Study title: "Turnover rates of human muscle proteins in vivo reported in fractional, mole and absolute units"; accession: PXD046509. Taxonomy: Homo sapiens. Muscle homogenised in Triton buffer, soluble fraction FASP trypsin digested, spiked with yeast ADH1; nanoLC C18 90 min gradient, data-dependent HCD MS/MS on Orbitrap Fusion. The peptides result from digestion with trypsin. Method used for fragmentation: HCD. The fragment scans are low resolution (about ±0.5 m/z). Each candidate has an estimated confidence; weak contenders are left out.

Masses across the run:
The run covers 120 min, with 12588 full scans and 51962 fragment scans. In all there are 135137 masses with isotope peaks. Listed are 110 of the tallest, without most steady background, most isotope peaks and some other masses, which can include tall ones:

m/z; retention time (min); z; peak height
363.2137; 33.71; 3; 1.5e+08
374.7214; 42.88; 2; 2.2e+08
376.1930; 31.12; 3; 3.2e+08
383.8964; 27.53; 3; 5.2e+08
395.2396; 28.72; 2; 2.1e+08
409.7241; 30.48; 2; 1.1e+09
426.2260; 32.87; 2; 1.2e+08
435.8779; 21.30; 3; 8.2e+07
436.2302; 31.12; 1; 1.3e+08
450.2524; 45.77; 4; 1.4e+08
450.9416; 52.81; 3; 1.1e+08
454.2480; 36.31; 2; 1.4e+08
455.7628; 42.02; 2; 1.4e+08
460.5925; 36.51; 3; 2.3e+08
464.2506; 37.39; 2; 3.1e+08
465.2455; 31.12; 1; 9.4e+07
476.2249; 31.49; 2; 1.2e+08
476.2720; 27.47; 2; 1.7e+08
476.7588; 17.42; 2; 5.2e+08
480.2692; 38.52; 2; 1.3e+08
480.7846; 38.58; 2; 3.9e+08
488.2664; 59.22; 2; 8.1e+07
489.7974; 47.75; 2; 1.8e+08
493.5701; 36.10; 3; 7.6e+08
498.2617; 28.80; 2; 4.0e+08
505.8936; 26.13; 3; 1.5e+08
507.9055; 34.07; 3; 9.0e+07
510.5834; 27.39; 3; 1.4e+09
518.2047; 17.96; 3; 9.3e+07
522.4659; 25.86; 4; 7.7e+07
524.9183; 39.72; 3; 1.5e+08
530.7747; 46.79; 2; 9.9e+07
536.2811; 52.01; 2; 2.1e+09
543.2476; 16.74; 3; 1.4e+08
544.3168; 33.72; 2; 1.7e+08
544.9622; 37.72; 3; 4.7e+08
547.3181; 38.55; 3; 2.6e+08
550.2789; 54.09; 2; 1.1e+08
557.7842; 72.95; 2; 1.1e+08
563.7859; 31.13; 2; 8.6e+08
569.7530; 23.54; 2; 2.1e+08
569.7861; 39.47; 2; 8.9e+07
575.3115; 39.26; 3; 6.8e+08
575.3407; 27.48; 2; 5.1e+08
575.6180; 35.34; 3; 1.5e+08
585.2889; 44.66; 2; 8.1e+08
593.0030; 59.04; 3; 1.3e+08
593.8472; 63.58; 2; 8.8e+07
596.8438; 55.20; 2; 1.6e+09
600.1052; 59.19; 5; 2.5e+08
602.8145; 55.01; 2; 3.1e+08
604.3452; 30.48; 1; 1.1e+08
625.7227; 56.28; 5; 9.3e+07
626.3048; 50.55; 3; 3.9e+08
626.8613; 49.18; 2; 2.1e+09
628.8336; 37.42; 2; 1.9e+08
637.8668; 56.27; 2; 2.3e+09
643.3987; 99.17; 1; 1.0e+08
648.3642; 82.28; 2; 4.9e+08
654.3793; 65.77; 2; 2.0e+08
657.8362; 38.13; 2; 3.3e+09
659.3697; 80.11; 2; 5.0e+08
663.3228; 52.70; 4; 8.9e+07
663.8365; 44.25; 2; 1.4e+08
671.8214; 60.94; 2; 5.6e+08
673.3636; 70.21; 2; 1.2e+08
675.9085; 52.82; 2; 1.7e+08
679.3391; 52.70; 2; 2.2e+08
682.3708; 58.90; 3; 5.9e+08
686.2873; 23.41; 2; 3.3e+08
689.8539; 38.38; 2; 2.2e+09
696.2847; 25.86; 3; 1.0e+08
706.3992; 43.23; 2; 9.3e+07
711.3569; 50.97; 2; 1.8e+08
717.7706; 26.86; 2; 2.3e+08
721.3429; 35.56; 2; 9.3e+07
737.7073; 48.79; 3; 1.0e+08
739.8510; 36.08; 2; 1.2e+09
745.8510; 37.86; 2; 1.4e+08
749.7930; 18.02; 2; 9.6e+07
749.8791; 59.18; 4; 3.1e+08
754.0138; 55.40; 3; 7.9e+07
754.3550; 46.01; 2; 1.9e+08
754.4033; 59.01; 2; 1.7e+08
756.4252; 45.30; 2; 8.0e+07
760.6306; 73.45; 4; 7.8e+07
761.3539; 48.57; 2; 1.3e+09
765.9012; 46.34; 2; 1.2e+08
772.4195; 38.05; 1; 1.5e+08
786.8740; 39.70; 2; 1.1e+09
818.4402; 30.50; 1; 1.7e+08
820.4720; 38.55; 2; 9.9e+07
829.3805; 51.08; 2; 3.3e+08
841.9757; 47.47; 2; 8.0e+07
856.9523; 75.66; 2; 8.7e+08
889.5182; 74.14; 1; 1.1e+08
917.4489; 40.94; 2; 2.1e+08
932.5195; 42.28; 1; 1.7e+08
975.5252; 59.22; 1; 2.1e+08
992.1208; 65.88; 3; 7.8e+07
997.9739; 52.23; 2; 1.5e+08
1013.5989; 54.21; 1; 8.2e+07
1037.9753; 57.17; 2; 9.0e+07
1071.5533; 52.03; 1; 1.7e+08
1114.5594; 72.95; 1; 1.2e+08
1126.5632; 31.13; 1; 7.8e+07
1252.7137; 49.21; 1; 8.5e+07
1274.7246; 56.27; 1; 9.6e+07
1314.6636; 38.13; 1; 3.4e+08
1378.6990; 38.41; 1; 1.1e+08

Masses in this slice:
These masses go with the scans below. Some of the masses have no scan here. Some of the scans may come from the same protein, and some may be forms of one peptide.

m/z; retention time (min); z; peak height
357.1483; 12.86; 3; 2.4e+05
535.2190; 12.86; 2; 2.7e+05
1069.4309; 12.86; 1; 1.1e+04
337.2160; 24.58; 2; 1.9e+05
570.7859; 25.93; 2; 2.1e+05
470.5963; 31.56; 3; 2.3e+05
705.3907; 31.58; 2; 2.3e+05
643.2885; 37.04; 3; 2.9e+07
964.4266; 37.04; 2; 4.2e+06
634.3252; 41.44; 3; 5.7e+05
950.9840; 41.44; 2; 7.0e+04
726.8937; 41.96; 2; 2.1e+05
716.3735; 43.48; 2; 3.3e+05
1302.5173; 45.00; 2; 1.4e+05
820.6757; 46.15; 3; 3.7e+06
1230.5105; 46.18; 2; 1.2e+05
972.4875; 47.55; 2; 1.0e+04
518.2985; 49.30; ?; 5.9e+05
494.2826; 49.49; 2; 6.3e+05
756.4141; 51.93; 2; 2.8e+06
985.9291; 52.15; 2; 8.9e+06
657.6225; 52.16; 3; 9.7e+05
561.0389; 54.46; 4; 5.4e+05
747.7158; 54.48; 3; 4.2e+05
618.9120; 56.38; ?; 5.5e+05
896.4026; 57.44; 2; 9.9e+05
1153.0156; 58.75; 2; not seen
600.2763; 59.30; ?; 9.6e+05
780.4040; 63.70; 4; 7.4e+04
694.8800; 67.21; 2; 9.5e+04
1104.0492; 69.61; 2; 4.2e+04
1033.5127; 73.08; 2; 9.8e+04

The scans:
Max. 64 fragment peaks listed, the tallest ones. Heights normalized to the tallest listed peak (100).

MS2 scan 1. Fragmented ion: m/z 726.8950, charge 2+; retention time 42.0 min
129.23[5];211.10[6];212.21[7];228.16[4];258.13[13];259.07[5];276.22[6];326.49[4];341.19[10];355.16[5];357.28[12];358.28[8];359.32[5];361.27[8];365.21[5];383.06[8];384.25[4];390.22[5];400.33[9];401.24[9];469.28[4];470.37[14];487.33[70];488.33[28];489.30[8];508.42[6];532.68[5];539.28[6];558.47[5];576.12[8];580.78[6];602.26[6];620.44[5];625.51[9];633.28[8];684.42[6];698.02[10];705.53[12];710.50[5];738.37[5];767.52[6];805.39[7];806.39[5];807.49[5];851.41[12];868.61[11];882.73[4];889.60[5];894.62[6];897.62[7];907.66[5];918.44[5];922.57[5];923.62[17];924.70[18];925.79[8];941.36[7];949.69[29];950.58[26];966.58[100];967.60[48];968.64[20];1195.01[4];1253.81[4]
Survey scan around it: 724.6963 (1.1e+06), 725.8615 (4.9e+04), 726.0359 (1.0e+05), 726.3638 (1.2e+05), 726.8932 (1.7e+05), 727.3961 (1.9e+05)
Proposed peptide: (+43.01)-RPQVTLLDPNEK, 55%; else other, 45%
Source protein: NADH-cytochrome b5 reductase 1 (CYB5R1, Q9UHQ9), if the peptide is right
Marked peaks:
966.58  b8
487.33  y4
967.60  b8 13C
949.69  b8-NH3
488.33  y4 13C
470.37  y4-NH3
258.13  y2-H2O
851.41  b7
625.51  b5
276.22  y2
602.26  y5
390.22  y3
710.50  a6
129.23  y1-H2O
738.37  b6
469.28  y4-H2O
1253.81  y11

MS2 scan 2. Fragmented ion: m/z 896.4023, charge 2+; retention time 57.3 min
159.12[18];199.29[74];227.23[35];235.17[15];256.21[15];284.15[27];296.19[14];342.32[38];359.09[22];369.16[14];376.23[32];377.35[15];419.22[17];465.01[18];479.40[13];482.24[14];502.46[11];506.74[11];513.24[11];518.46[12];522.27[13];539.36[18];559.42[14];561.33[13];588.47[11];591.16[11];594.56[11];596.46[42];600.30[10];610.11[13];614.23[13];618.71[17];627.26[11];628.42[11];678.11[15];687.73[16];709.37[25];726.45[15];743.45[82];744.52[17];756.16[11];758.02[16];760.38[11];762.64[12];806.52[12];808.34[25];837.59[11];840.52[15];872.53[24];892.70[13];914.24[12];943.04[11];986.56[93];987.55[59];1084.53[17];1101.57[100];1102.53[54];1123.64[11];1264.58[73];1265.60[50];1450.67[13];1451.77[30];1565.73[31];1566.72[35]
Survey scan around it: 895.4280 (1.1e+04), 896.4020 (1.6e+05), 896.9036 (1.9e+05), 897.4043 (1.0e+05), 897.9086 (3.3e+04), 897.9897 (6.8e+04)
Proposed peptide: EPGEDC(+57.02)PSPQPAPASPR, 90%
Source protein: Peroxisome proliferator-activated receptor gamma coactivator 1-beta (PPARGC1B, Q86YN6)
Marked peaks:
199.29  a2
1264.58  y12
227.23  b2
1566.72  y15 13C
1565.73  y15
284.15  b3
872.53  b8
359.09  y3
256.21  a3
806.52  y8-NH3

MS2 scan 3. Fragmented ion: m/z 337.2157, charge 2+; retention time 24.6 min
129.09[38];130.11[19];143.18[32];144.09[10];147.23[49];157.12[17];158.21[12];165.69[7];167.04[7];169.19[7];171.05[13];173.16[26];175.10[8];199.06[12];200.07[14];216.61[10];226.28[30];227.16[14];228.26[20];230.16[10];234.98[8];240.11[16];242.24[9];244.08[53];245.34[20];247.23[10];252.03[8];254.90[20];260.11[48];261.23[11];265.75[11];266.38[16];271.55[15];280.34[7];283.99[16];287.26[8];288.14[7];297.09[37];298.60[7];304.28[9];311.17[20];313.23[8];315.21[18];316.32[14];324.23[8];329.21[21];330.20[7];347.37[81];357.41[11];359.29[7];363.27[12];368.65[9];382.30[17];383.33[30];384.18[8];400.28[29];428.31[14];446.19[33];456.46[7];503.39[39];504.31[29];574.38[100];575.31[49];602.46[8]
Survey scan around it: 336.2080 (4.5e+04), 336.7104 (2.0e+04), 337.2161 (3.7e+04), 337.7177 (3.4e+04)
Proposed peptide: VAGSVLK, 50%; else VAAALTK, 45%
Source protein: Sodium-dependent phosphate transport protein 2C (SLC34A3, Q8N130), if the peptide is right
Marked peaks (top candidate):
574.38  y6
575.31  y6 13C
147.23  y1
260.11  y2
503.39  y5
129.09  y1-H2O
297.09  b4-H2O
446.19  y4
143.18  a2
228.26  b3
315.21  b4
200.07  a3
171.05  b2
242.24  y2-H2O
359.29  y3

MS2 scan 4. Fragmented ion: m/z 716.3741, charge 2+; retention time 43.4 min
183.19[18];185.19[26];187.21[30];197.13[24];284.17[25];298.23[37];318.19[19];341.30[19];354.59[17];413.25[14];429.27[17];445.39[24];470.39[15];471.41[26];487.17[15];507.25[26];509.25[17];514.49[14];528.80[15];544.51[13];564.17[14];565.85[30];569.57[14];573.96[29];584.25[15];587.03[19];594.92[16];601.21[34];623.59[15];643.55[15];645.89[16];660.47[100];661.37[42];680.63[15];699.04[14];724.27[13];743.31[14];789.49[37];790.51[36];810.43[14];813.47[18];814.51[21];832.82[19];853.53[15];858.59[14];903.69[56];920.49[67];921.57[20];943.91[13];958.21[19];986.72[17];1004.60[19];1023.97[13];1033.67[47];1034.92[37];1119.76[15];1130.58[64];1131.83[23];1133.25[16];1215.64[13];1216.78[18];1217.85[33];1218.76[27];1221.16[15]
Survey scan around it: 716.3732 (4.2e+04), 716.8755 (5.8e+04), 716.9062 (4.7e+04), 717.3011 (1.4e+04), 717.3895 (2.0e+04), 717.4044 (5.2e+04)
Proposed peptide: ITSPLMEPSSIEK, 85%; else other, 15%
Source protein: Proteasome subunit alpha type-5 (PSMA5, P28066)
Marked peaks:
660.47  y6
920.49  y8
1130.58  y10
1033.67  y9
661.37  y6 13C
789.49  y7
1217.85  y11
187.21  a2
565.85  y10^2
1218.76  y11 13C
284.17  b3-H2O
197.13  b2-H2O
921.57  y8 13C

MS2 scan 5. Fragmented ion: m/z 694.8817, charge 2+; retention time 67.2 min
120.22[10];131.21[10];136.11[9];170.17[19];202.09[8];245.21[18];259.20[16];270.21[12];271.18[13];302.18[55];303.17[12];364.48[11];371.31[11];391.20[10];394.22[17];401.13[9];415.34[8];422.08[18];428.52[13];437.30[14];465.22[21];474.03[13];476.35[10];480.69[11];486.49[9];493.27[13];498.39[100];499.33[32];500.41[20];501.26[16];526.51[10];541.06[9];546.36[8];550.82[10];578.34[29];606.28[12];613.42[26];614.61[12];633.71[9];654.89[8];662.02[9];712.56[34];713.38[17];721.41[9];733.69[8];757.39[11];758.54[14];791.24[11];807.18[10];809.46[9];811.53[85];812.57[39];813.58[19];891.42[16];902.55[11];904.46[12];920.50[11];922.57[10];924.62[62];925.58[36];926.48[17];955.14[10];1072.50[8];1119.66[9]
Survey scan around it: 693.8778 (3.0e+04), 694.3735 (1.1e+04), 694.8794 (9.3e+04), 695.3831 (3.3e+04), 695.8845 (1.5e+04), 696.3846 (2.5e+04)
Proposed peptide: (+43.01)-SGGGYIVVDPILR, 90%
Source protein: Glycogen debranching enzyme (AGL, P35573)
Marked peaks:
498.39  y4
811.53  y7
924.62  y8
302.18  b4
812.57  y7 13C
925.58  y8 13C
712.56  y6
499.33  y4 13C
578.34  b6
613.42  y5
465.22  b5
170.17  b2-H2O
245.21  b3
713.38  y6 13C
891.42  b9
437.30  a5
271.18  y2-NH3
270.21  y2-H2O
614.61  y5 13C
131.21  b1
136.11  imm Y

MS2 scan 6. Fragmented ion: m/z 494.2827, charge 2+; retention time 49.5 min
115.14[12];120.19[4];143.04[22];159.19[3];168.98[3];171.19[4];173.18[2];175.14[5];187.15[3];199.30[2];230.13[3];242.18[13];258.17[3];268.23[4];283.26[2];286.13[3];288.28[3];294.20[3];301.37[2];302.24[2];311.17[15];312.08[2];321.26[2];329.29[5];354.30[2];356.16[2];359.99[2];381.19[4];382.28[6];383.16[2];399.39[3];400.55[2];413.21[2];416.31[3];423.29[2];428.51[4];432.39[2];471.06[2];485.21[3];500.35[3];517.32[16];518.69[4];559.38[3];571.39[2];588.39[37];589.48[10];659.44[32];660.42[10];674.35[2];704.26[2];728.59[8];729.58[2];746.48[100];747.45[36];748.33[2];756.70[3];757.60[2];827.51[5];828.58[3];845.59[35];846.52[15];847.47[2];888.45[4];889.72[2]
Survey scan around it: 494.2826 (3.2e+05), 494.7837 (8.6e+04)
Proposed peptide: (+43.01)-VVSAATQLR, 85%; else other, 15%
Source protein: Reticulon-2 (RTN2, O75298)
Marked peaks:
746.48  y7
588.39  y5
747.45  y7 13C
845.59  y8
659.44  y6
143.04  b1
517.32  y4
846.52  y8 13C
311.17  b3-H2O
242.18  b2
115.14  a1
589.48  y5 13C
660.42  y6 13C
382.28  b4-H2O
827.51  y8-H2O
329.29  b3
175.14  y1
288.28  y2
500.35  y4-NH3
416.31  y3
383.16  b4-H2O 13C

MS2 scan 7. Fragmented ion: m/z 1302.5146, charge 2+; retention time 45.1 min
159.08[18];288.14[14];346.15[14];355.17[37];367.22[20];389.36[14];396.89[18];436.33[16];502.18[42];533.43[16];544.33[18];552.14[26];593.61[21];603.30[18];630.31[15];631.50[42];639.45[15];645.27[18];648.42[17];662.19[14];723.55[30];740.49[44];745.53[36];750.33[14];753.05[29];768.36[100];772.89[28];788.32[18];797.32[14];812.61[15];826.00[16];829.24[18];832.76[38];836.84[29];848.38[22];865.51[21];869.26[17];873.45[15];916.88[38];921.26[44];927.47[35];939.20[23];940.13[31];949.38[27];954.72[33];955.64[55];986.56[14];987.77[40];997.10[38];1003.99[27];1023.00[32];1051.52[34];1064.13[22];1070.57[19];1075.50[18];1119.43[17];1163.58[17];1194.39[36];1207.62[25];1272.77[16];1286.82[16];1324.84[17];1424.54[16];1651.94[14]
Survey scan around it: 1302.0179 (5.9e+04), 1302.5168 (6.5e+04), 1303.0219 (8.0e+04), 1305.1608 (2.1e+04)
Proposed peptide: none found

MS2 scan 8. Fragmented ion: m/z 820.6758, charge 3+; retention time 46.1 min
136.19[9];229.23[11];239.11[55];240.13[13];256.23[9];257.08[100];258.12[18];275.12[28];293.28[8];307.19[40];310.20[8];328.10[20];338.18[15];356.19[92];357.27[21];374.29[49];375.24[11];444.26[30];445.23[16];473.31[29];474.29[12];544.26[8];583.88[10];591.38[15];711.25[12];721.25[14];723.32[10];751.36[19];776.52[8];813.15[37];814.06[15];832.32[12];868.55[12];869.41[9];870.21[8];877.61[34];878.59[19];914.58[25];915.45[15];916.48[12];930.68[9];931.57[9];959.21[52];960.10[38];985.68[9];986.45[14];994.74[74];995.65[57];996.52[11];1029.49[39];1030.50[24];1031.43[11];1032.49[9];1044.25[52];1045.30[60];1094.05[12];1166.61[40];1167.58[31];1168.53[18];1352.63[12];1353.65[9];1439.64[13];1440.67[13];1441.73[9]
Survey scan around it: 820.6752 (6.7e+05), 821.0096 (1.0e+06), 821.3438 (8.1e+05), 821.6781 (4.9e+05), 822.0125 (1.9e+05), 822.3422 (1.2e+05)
Proposed peptide: (+43.01)-GSSVVAYEGQSWHDYC(+57.02)FHC(+57.02)K, 85%; else other, 15%
Source protein: Isoform 5 of Four and a half LIM domains protein 1 (FHL1, Q13642-5) (or a close relative)
Marked peaks:
257.08  b3-H2O
356.19  b4-H2O
994.74  y15^2
959.21  y14^2
1044.25  y16^2
374.29  b4
1166.61  y8
307.19  y2
1029.49  y7
813.15  y12^2
877.61  y13^2
1167.58  y8 13C
444.26  y3
473.31  b5
275.12  b3
914.58  y6
1030.50  y7 13C
357.27  b4-H2O 13C
751.36  y5
915.45  y6 13C
591.38  y4
1440.67  y10 13C
1439.64  y10
474.29  b5 13C
868.55  y13-H2O^2
1352.63  y9
375.24  b4 13C
583.88  y8^2
136.19  imm Y
1353.65  y9 13C
985.68  y15-H2O^2
544.26  b6

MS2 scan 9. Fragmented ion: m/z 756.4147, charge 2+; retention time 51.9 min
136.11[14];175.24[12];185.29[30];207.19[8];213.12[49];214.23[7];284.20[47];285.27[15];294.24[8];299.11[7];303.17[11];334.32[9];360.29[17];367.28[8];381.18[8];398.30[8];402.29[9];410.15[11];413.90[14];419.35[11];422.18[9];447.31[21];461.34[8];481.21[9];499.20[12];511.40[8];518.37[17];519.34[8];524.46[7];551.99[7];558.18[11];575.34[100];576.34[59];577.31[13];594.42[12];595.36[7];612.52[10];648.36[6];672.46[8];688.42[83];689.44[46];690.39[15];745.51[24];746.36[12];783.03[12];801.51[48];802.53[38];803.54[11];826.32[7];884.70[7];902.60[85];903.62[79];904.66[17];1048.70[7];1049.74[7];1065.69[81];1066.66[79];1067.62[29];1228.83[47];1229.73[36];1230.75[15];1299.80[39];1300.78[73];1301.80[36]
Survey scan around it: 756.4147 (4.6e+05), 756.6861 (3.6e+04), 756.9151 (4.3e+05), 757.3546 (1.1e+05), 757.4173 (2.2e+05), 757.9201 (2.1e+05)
Proposed peptide: LVAYYTLIGASGQR, 99%
Source protein: Complement C3 (C3, P01024)
Marked peaks:
575.34  y6
902.60  y9
688.42  y7
1065.69  y10
213.12  b2
801.51  y8
284.20  b3
1228.83  y11
689.44  y7 13C
1299.80  y12
1229.73  y11 13C
185.29  a2
447.31  y4 or b4
518.37  y5
360.29  y3
136.11  imm Y
175.24  y1
303.17  y2
419.35  a4
519.34  y5 13C
884.70  y9-H2O
524.46  y10-H2O^2

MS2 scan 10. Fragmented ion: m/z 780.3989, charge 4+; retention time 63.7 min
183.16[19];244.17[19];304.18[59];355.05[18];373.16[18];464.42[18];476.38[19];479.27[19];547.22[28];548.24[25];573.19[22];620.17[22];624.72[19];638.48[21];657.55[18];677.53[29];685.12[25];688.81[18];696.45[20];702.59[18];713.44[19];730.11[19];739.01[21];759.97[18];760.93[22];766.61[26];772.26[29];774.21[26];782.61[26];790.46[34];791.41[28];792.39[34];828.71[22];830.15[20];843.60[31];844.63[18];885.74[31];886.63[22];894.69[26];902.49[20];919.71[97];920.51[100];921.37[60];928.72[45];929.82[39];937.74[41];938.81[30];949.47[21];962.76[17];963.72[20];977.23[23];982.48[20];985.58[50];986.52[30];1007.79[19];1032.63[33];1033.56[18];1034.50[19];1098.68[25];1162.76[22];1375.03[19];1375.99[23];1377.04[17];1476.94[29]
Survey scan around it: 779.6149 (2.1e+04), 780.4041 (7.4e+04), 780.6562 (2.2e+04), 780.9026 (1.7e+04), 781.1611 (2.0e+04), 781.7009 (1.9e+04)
Proposed peptide: SILQMSLDHHIVTPLTSLVIEN(+0.98)EAGDER, 60%; else SILQ(+0.98)MSLDHHIVTPLTSLVIENEAGDER, 20%; else other, 20%
Source protein: Inter-alpha-trypsin inhibitor heavy chain H2 (ITIH2, P19823), if the peptide is right
Marked peaks (top candidate):
920.51  y8
921.37  y8 13C
304.18  y2
928.72  b17-H2O^2
937.74  b17^2
843.60  b15^2
547.22  y5
774.21  y14^2
1162.76  b10
638.48  b11^2
982.48  b27^3
696.45  b19^3
902.49  y8-H2O
476.38  y4
183.16  b2-H2O

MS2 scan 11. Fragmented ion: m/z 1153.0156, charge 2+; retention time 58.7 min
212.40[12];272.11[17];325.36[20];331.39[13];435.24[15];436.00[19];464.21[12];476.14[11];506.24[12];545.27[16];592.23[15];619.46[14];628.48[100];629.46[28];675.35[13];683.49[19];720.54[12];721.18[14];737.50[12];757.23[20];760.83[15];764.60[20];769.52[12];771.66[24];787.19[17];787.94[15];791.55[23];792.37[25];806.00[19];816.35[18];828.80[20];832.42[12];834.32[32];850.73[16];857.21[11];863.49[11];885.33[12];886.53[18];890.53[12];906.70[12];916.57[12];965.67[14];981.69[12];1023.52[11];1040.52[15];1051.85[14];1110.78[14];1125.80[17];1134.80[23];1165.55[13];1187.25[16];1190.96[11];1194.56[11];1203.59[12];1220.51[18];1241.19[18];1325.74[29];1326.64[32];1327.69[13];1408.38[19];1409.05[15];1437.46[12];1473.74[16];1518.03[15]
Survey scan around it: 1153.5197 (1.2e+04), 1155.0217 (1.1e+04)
Proposed peptide: none found

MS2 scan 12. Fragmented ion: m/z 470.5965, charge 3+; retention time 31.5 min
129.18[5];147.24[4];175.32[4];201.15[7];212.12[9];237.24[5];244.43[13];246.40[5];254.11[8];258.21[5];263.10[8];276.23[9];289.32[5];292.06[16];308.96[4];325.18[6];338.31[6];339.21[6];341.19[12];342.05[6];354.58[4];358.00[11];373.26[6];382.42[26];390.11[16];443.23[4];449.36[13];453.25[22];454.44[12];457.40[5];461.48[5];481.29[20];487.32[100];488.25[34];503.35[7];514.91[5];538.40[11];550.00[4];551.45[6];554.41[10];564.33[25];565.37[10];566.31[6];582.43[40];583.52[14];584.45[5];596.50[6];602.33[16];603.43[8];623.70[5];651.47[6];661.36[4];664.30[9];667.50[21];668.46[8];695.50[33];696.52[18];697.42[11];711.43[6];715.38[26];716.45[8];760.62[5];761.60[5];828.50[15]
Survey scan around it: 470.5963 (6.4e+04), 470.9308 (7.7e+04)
Proposed peptide: RPQVTLLDPNEK, 99%
Source protein: NADH-cytochrome b5 reductase 1 (CYB5R1, Q9UHQ9)
Marked peaks:
487.32  y4
582.43  b5
488.25  y4 13C
695.50  b6
382.42  b3
715.38  y6
564.33  b5-H2O
453.25  b8-H2O^2 or a4
481.29  b4
696.52  b6 13C
390.11  y3
602.33  y5
292.06  b5^2
828.50  y7
583.52  b5 13C
244.43  y4^2
554.41  a5
276.23  y2
254.11  b2
716.45  y6 13C
603.43  y5 13C
373.26  y3-NH3
258.21  y2-H2O
514.91  y9^2
237.24  b2-NH3
147.24  y1

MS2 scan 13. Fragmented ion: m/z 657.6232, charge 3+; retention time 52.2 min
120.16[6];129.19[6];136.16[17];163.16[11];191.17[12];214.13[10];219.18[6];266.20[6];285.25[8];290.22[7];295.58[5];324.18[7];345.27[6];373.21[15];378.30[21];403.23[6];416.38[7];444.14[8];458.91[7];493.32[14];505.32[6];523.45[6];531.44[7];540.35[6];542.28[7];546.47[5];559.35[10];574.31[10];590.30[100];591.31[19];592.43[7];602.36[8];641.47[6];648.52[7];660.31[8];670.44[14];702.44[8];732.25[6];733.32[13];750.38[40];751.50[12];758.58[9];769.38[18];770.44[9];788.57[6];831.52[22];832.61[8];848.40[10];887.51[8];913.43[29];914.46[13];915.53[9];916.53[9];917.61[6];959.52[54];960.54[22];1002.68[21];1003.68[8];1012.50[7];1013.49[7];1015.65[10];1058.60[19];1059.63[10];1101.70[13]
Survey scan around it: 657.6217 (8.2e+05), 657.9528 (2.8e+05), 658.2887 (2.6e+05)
Proposed peptide: (+43.01)-FVFHQEQVYC(+57.02)PDC(+57.02)AK, 85%; else other, 15%
Source protein: Isoform 5 of Four and a half LIM domains protein 1 (FHL1, Q13642-5) (or a close relative)
Marked peaks:
590.30  y5
959.52  b7
750.38  y6
913.43  y7
831.52  b6
960.54  b7 13C
378.30  y3
591.31  y5 13C
1058.60  b8
136.16  imm Y
493.32  y4
914.46  y7 13C
733.32  y6-NH3
191.17  b1
751.50  y6 13C
163.16  a1
574.31  b4
1059.63  b8 13C
702.44  b5
602.36  b9-H2O^2
832.61  b6 13C
1012.50  y8
416.38  b6^2
290.22  b2
120.16  imm F
788.57  b12-H2O^2
129.19  y1-H2O

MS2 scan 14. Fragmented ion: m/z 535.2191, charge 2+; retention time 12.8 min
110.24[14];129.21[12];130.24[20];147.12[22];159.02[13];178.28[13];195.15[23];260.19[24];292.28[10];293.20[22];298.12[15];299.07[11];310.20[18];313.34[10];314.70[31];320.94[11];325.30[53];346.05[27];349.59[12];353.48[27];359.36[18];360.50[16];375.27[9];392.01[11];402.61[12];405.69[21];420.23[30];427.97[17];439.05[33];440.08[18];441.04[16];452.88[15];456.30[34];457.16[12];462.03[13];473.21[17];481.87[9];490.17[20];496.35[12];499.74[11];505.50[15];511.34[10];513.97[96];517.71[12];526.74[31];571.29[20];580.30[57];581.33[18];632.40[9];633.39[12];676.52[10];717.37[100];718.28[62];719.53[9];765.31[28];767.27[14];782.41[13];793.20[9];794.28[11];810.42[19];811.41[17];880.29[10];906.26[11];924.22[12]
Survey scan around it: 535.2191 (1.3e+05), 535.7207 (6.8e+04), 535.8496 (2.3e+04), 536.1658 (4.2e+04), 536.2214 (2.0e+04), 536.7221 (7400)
Proposed peptide: (+43.01)-DGHHC(+57.02)C(+57.02)LK, 90%
Source protein: Isoform 5 of Four and a half LIM domains protein 1 (FHL1, Q13642-5) (or a close relative)
Marked peaks:
717.37  y5
580.30  y4
456.30  y7^2
420.23  y3
260.19  y2
147.12  y1
490.17  b4
581.33  y4 13C
359.36  y5^2
110.24  imm H
159.02  b1

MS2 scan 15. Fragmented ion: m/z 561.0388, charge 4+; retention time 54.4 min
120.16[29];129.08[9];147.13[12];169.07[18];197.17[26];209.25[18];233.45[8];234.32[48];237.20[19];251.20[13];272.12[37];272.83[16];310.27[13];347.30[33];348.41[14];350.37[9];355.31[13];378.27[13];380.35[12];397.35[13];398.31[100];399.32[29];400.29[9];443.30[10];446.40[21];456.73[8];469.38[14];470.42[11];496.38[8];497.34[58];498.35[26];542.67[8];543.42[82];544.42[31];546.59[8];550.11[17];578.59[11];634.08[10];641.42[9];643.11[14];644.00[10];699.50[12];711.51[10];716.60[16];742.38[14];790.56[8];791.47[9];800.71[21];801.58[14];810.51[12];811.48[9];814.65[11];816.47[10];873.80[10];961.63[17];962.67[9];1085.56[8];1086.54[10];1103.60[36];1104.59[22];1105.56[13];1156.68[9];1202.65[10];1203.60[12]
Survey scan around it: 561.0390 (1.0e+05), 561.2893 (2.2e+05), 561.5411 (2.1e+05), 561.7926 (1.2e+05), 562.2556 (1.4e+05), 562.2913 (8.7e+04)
Proposed peptide: FLHVPDTFEGHFDGVPVISK, 99%
Source protein: Inter-alpha-trypsin inhibitor heavy chain H2 (ITIH2, P19823)
Marked peaks:
398.31  b3
543.42  y5
497.34  b4
234.32  y2
272.12  y5^2
347.30  y3
544.42  y5 13C
399.32  b3 13C
120.16  imm F
498.35  b4 13C
800.71  b14^2
446.40  y4
550.11  y10^2 or y15^3
961.63  y9
716.60  y13^2
469.38  a4
643.11  y12^2
355.31  b6^2
699.50  y7
147.13  y1
810.51  b7
578.59  y11^2
814.65  y8
634.08  y12-H2O^2
1086.54  b9
962.67  y9 13C
350.37  y7^2
791.47  b14-H2O^2

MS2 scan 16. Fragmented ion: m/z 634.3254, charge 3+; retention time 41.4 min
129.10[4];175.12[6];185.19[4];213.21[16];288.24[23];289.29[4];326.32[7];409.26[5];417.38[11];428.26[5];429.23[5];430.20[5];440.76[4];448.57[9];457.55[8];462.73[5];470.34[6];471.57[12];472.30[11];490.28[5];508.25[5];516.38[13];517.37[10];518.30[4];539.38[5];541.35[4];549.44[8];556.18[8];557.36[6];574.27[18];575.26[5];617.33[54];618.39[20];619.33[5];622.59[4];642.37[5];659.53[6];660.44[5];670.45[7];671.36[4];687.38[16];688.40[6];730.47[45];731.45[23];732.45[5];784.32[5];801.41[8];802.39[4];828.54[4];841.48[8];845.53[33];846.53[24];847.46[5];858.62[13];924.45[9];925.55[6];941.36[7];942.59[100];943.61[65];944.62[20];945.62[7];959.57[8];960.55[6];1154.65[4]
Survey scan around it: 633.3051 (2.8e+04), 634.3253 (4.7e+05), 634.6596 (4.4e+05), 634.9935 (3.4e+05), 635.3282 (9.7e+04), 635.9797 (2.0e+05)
Proposed peptide: KDENSINGTPDITVEIR, 99%
Source protein: Glycogen debranching enzyme (AGL, P35573)
Marked peaks:
942.59  y8
943.61  y8 13C
617.33  y5
730.47  y6
845.53  y7
731.45  y6 13C
288.24  y2
618.39  y5 13C
574.27  b5
687.38  b6
516.38  y4
417.38  y3
801.41  b7
959.57  b9
688.40  b6 13C
175.12  y1
575.26  b5 13C
828.54  y7-NH3
802.39  b7 13C

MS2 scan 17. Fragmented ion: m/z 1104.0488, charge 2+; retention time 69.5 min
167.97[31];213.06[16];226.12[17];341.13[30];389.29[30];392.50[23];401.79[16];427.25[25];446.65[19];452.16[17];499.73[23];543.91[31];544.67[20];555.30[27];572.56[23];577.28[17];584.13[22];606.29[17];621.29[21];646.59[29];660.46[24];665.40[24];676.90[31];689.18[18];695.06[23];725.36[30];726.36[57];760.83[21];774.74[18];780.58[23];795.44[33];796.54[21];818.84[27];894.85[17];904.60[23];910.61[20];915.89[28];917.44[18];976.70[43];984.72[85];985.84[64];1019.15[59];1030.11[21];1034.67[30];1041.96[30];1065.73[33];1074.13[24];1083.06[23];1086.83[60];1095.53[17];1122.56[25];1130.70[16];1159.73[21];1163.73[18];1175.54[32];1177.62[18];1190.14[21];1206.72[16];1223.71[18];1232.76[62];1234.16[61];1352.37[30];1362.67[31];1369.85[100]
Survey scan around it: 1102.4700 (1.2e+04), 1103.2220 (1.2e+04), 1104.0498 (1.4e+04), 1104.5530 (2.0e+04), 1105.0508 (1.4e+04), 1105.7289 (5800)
Proposed peptide: none found

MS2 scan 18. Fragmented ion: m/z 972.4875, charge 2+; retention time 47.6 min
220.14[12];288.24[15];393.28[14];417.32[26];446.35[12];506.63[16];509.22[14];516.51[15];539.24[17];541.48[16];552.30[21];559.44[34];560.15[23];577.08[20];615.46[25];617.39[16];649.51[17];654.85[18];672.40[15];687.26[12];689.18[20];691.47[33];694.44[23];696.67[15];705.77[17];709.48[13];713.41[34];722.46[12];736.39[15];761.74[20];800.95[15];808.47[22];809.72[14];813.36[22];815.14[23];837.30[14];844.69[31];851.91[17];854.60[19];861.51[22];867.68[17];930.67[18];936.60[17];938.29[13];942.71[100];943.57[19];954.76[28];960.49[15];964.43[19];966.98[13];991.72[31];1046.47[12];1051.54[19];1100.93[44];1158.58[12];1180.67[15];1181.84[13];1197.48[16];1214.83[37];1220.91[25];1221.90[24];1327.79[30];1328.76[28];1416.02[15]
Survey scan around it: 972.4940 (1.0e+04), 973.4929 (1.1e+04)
Relative to scan 16, the neutral mass is about 43.01 Da heavier. Shared peaks include that scan's y2, y3, y4 and y8. Moved by the same mass: scan 16's b7 to 844.69.
Proposed peptide: (+43.01)-KDENSINGTPDITVEIR, 55%; else other, 45%
Source protein: Glycogen debranching enzyme (AGL, P35573), if the peptide is right
Marked peaks:
942.71  y8
1100.93  y10
1214.83  y11
713.41  b6-NH3
844.69  b7
1327.79  y12 or b12
417.32  y3
943.57  y8 13C
617.39  b5 or y5
516.51  y4
288.24  y2

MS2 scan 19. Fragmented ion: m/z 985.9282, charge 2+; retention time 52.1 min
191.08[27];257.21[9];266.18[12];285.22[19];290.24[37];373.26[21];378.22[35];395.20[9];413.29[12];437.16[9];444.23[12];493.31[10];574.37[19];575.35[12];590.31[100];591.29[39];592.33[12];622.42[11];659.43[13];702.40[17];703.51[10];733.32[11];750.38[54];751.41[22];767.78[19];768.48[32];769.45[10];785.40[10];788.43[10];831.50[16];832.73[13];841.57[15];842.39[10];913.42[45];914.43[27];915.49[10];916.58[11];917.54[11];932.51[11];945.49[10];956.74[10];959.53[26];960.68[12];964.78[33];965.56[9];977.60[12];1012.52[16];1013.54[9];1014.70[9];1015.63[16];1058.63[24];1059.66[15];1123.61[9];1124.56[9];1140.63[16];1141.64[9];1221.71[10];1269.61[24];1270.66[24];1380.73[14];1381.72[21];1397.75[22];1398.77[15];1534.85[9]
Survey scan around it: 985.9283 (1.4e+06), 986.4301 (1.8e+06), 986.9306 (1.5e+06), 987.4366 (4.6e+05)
The same neutral mass as scan 13, at another charge and at about the same time. The peaks in common include that scan's b7, b8, y3, y4, y5, y6, y7 and y8.
Proposed peptide: (+43.01)-FVFHQEQVYC(+57.02)PDC(+57.02)AK, 85%; else other, 15%
Source protein: Isoform 5 of Four and a half LIM domains protein 1 (FHL1, Q13642-5) (or a close relative)
Marked peaks:
590.31  y5
750.38  y6
913.42  y7
591.29  y5 13C
290.24  b2
378.22  y3
914.43  y7 13C
191.08  b1
959.53  b7
1269.61  y10
1058.63  b8
1270.66  y10 13C
1397.75  y11
751.41  y6 13C
1381.72  b10
574.37  b4
702.40  b5
831.50  b6
1012.52  y8
1140.63  y9
1059.66  b8 13C
1398.77  y11 13C
841.57  y13^2
960.68  b7 13C
733.32  y6-NH3
493.31  y4
1221.71  b9
703.51  b5 13C
437.16  b3
1534.85  y12
1141.64  y9 13C
1013.54  y8 13C

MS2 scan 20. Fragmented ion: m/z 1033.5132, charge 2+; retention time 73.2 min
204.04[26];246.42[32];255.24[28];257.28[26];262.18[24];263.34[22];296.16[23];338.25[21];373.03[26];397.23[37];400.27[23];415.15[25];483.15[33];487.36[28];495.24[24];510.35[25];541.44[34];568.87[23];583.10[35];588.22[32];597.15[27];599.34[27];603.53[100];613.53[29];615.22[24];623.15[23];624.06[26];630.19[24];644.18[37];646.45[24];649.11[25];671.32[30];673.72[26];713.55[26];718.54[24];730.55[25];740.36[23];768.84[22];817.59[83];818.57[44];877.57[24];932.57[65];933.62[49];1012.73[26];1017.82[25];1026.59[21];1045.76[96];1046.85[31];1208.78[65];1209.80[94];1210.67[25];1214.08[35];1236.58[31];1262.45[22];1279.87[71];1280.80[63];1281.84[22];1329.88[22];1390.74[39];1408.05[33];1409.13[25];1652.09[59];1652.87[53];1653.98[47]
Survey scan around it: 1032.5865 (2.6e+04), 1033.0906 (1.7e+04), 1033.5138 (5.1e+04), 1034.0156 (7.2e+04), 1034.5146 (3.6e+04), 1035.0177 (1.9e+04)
Proposed peptide: GDGANPFQAYLDVDLTLTR, 99%
Source protein: Reticulon-2 (RTN2, O75298)
Marked peaks:
603.53  y5
1045.76  y9
817.59  y7
1279.87  y11
932.57  y8
1208.78  y10
1280.80  y11 13C
1652.09  y14
933.62  y8 13C
818.57  y7 13C
397.23  b5-H2O
1408.05  y12
1046.85  y9 13C
1409.13  y12 13C
495.24  b6-NH3
718.54  y6

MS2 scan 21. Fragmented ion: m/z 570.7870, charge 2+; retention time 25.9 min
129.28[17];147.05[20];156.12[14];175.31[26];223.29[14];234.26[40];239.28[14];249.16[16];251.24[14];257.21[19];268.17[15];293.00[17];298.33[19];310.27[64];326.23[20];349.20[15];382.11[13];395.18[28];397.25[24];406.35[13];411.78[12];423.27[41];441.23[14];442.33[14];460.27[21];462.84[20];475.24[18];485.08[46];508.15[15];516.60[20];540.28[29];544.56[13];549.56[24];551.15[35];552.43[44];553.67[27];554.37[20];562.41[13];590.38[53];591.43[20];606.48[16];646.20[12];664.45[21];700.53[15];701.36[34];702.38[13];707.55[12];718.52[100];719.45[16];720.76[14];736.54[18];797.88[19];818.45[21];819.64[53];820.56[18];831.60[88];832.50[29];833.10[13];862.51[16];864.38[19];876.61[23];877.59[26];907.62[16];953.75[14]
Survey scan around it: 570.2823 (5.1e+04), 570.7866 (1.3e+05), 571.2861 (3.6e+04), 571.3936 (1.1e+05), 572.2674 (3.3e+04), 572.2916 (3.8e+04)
Proposed peptide: (+43.01)-EHIQLNESK, 90%
Source protein: Glycogen debranching enzyme (AGL, P35573)
Marked peaks:
718.52  y6
831.60  y7
310.27  b2
590.38  y5
485.08  y8^2
423.27  b3
234.26  y2
832.50  y7 13C
664.45  b5
460.27  y4-NH3
591.43  y5 13C
719.45  y6 13C
907.62  b7
239.28  y4^2

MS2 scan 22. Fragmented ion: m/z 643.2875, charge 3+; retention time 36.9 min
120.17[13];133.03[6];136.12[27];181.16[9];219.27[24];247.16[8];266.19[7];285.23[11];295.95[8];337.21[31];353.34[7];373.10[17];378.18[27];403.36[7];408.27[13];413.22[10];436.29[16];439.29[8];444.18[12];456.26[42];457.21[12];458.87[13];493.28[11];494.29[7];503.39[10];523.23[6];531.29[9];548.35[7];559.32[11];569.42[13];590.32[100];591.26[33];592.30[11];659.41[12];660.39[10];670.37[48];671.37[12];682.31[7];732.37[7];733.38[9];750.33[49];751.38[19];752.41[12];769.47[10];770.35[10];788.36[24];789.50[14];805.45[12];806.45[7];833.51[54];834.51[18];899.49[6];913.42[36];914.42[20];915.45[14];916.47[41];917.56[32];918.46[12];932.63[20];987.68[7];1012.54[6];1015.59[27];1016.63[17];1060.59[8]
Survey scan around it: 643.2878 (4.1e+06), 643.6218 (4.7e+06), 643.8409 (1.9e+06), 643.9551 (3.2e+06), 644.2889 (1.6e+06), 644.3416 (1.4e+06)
Relative to scan 19, the neutral mass is about 43.00 Da lighter. The peaks in common include scan 19's y3, y4, y5, y6, y7 and y8. Moved by the same mass: that scan's b2 to 247.16, b4 to 531.29, b5 to 659.41, b6 to 788.36, b7 to 916.47.
Proposed peptide: FVFHQEQVYC(+57.02)PDC(+57.02)AK, 99%
Source protein: Isoform 5 of Four and a half LIM domains protein 1 (FHL1, Q13642-5) (or a close relative)
Marked peaks:
590.32  y5
750.33  y6
916.47  b7
913.42  y7
591.26  y5 13C
1015.59  b8
136.12  imm Y
378.18  y3
219.27  a2
788.36  b6
914.42  y7 13C
751.38  y6 13C
1016.63  b8 13C
789.50  b6 13C
120.17  imm F
458.87  b7^2
659.41  b5
493.28  y4
531.29  b4
247.16  b2
295.95  y5^2
266.19  b4^2
732.37  y6-H2O
1012.54  y8
899.49  b7-NH3

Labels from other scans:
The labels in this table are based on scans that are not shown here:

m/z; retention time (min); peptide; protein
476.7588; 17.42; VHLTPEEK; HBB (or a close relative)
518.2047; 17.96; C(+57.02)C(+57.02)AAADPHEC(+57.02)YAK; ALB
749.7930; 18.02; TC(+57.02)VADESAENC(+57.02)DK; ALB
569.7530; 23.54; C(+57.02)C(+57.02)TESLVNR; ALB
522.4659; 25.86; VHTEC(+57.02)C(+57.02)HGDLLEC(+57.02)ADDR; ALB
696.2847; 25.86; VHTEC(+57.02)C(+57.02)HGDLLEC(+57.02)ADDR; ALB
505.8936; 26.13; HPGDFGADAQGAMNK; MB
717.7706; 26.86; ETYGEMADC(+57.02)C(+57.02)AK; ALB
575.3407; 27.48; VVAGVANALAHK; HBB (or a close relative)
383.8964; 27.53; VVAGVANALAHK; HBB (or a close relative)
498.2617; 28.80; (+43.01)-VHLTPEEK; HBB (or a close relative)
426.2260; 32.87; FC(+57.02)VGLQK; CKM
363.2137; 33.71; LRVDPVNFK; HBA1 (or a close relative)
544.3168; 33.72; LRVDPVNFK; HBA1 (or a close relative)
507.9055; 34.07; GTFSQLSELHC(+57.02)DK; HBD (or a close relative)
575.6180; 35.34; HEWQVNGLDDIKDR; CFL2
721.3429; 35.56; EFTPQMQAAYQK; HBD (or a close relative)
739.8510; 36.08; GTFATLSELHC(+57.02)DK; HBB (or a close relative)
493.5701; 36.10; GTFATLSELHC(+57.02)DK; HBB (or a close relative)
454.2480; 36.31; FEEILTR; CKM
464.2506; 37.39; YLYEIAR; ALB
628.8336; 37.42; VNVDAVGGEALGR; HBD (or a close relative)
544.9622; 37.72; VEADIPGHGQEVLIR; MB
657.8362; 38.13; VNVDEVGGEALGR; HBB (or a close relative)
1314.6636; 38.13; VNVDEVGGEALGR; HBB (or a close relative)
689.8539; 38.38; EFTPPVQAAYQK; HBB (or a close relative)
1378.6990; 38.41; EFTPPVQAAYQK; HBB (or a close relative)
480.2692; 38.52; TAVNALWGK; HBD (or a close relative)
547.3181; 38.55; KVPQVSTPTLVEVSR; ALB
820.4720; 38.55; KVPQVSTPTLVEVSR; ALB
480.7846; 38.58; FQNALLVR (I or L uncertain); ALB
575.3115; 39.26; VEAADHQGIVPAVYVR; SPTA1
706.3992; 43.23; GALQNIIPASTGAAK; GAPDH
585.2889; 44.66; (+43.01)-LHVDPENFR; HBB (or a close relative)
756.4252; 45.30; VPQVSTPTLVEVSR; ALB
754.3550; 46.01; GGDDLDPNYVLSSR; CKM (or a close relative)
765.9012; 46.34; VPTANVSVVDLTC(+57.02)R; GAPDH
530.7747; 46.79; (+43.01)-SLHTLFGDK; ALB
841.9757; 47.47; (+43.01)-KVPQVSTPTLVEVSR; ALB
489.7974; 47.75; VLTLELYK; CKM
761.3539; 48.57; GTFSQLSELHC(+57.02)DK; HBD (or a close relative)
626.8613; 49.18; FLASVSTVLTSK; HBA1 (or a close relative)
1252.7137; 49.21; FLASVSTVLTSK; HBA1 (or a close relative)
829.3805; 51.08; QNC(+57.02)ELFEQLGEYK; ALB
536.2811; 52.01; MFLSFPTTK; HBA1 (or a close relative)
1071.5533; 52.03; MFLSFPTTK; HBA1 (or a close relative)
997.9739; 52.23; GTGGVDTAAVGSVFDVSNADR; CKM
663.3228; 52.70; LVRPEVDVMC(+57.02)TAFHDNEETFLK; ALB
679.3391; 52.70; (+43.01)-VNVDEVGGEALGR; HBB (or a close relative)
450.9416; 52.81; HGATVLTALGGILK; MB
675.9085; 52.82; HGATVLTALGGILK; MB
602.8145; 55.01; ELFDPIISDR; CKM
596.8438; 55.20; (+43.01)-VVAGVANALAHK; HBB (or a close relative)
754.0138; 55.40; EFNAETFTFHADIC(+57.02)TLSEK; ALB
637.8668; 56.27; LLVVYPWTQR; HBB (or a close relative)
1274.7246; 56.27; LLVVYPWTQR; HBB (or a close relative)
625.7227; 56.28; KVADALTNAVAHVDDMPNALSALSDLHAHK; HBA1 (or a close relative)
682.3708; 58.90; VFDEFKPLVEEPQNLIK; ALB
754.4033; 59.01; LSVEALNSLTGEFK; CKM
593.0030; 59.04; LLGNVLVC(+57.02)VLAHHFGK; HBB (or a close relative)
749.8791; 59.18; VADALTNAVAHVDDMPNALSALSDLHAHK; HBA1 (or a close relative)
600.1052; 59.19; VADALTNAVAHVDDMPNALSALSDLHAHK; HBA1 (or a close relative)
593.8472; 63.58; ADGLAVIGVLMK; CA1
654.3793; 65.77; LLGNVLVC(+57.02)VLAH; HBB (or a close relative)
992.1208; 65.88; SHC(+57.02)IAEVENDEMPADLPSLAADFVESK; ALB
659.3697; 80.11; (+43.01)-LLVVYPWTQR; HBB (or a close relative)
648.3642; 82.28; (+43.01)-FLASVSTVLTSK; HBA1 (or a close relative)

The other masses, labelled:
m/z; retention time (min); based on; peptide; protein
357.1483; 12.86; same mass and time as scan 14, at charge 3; (+43.01)-DGHHC(+57.02)C(+57.02)LK; FHL1 (or a close relative)
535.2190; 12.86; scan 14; (+43.01)-DGHHC(+57.02)C(+57.02)LK; FHL1 (or a close relative)
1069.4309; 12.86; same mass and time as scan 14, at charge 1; (+43.01)-DGHHC(+57.02)C(+57.02)LK; FHL1 (or a close relative)
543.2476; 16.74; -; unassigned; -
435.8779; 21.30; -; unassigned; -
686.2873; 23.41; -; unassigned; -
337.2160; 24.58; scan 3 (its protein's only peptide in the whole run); VAGSVLK (uncertain); SLC34A3, if the peptide is right (rests on one peptide)
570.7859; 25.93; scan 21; (+43.01)-EHIQLNESK; AGL
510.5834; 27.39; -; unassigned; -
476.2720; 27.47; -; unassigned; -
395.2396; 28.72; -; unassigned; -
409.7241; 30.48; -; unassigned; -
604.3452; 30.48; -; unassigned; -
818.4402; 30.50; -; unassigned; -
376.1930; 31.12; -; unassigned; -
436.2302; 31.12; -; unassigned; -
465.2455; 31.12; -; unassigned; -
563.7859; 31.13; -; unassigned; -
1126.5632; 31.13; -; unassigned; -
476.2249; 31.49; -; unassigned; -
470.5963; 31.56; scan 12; RPQVTLLDPNEK; CYB5R1
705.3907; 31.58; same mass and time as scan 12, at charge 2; RPQVTLLDPNEK; CYB5R1
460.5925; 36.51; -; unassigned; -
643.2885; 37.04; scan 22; FVFHQEQVYC(+57.02)PDC(+57.02)AK; FHL1 (or a close relative)
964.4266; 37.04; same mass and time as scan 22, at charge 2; FVFHQEQVYC(+57.02)PDC(+57.02)AK; FHL1 (or a close relative)
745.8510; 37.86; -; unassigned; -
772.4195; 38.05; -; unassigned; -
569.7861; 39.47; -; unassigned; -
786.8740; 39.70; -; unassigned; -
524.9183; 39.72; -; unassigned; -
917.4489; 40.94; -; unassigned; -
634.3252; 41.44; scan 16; KDENSINGTPDITVEIR; AGL
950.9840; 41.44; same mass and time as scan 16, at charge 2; KDENSINGTPDITVEIR; AGL
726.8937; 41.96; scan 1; (+43.01)-RPQVTLLDPNEK (uncertain); CYB5R1, if the peptide is right
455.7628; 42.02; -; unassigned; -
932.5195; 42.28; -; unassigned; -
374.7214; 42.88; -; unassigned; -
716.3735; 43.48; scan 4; ITSPLMEPSSIEK; PSMA5
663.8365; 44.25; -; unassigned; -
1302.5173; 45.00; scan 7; unassigned; -
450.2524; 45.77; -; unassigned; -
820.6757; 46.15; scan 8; (+43.01)-GSSVVAYEGQSWHDYC(+57.02)FHC(+57.02)K; FHL1 (or a close relative)
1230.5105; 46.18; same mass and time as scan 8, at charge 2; (+43.01)-GSSVVAYEGQSWHDYC(+57.02)FHC(+57.02)K; FHL1 (or a close relative)
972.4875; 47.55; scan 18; (+43.01)-KDENSINGTPDITVEIR (uncertain); AGL, if the peptide is right
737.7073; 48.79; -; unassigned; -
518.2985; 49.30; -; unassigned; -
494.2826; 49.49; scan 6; (+43.01)-VVSAATQLR; RTN2
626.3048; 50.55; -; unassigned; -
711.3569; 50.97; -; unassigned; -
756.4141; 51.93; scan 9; LVAYYTLIGASGQR; C3
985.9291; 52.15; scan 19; (+43.01)-FVFHQEQVYC(+57.02)PDC(+57.02)AK; FHL1 (or a close relative)
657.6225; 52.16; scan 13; (+43.01)-FVFHQEQVYC(+57.02)PDC(+57.02)AK; FHL1 (or a close relative)
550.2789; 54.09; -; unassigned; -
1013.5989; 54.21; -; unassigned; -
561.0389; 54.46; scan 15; FLHVPDTFEGHFDGVPVISK; ITIH2
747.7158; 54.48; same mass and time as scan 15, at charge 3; FLHVPDTFEGHFDGVPVISK; ITIH2
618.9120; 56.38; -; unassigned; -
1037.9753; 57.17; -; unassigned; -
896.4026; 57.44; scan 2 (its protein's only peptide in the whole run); EPGEDC(+57.02)PSPQPAPASPR; PPARGC1B (rests on one peptide)
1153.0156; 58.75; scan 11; unassigned; -
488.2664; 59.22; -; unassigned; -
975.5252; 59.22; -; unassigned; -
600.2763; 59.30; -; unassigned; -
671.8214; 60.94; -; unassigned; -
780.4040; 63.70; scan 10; SILQMSLDHHIVTPLTSLVIEN(+0.98)EAGDER (uncertain); ITIH2, if the peptide is right
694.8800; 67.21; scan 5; (+43.01)-SGGGYIVVDPILR; AGL
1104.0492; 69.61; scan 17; unassigned; -
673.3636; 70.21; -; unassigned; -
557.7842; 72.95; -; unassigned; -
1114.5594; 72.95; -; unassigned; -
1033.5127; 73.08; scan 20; GDGANPFQAYLDVDLTLTR; RTN2
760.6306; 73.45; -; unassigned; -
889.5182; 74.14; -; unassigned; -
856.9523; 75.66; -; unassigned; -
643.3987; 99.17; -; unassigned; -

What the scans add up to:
- Scans 5, 16 and 21: 3 peptides of Glycogen debranching enzyme (AGL, P35573). These scans cover residues 102-114 and 791-816 of its 1532 residues. Scan 18 may belong here too.
- Scans 6 and 20: 2 peptides of Reticulon-2 (RTN2, O75298). These scans cover residues 407-425 and 439-447 of its 545 residues.
- Scans 8, 13, 14, 19 and 22: 3 peptides of Isoform 5 of Four and a half LIM domains protein 1 (FHL1, Q13642-5). These scans cover residues 39-46, 250-269 and 280-294 of its 296 residues. Each could also come from a close relative.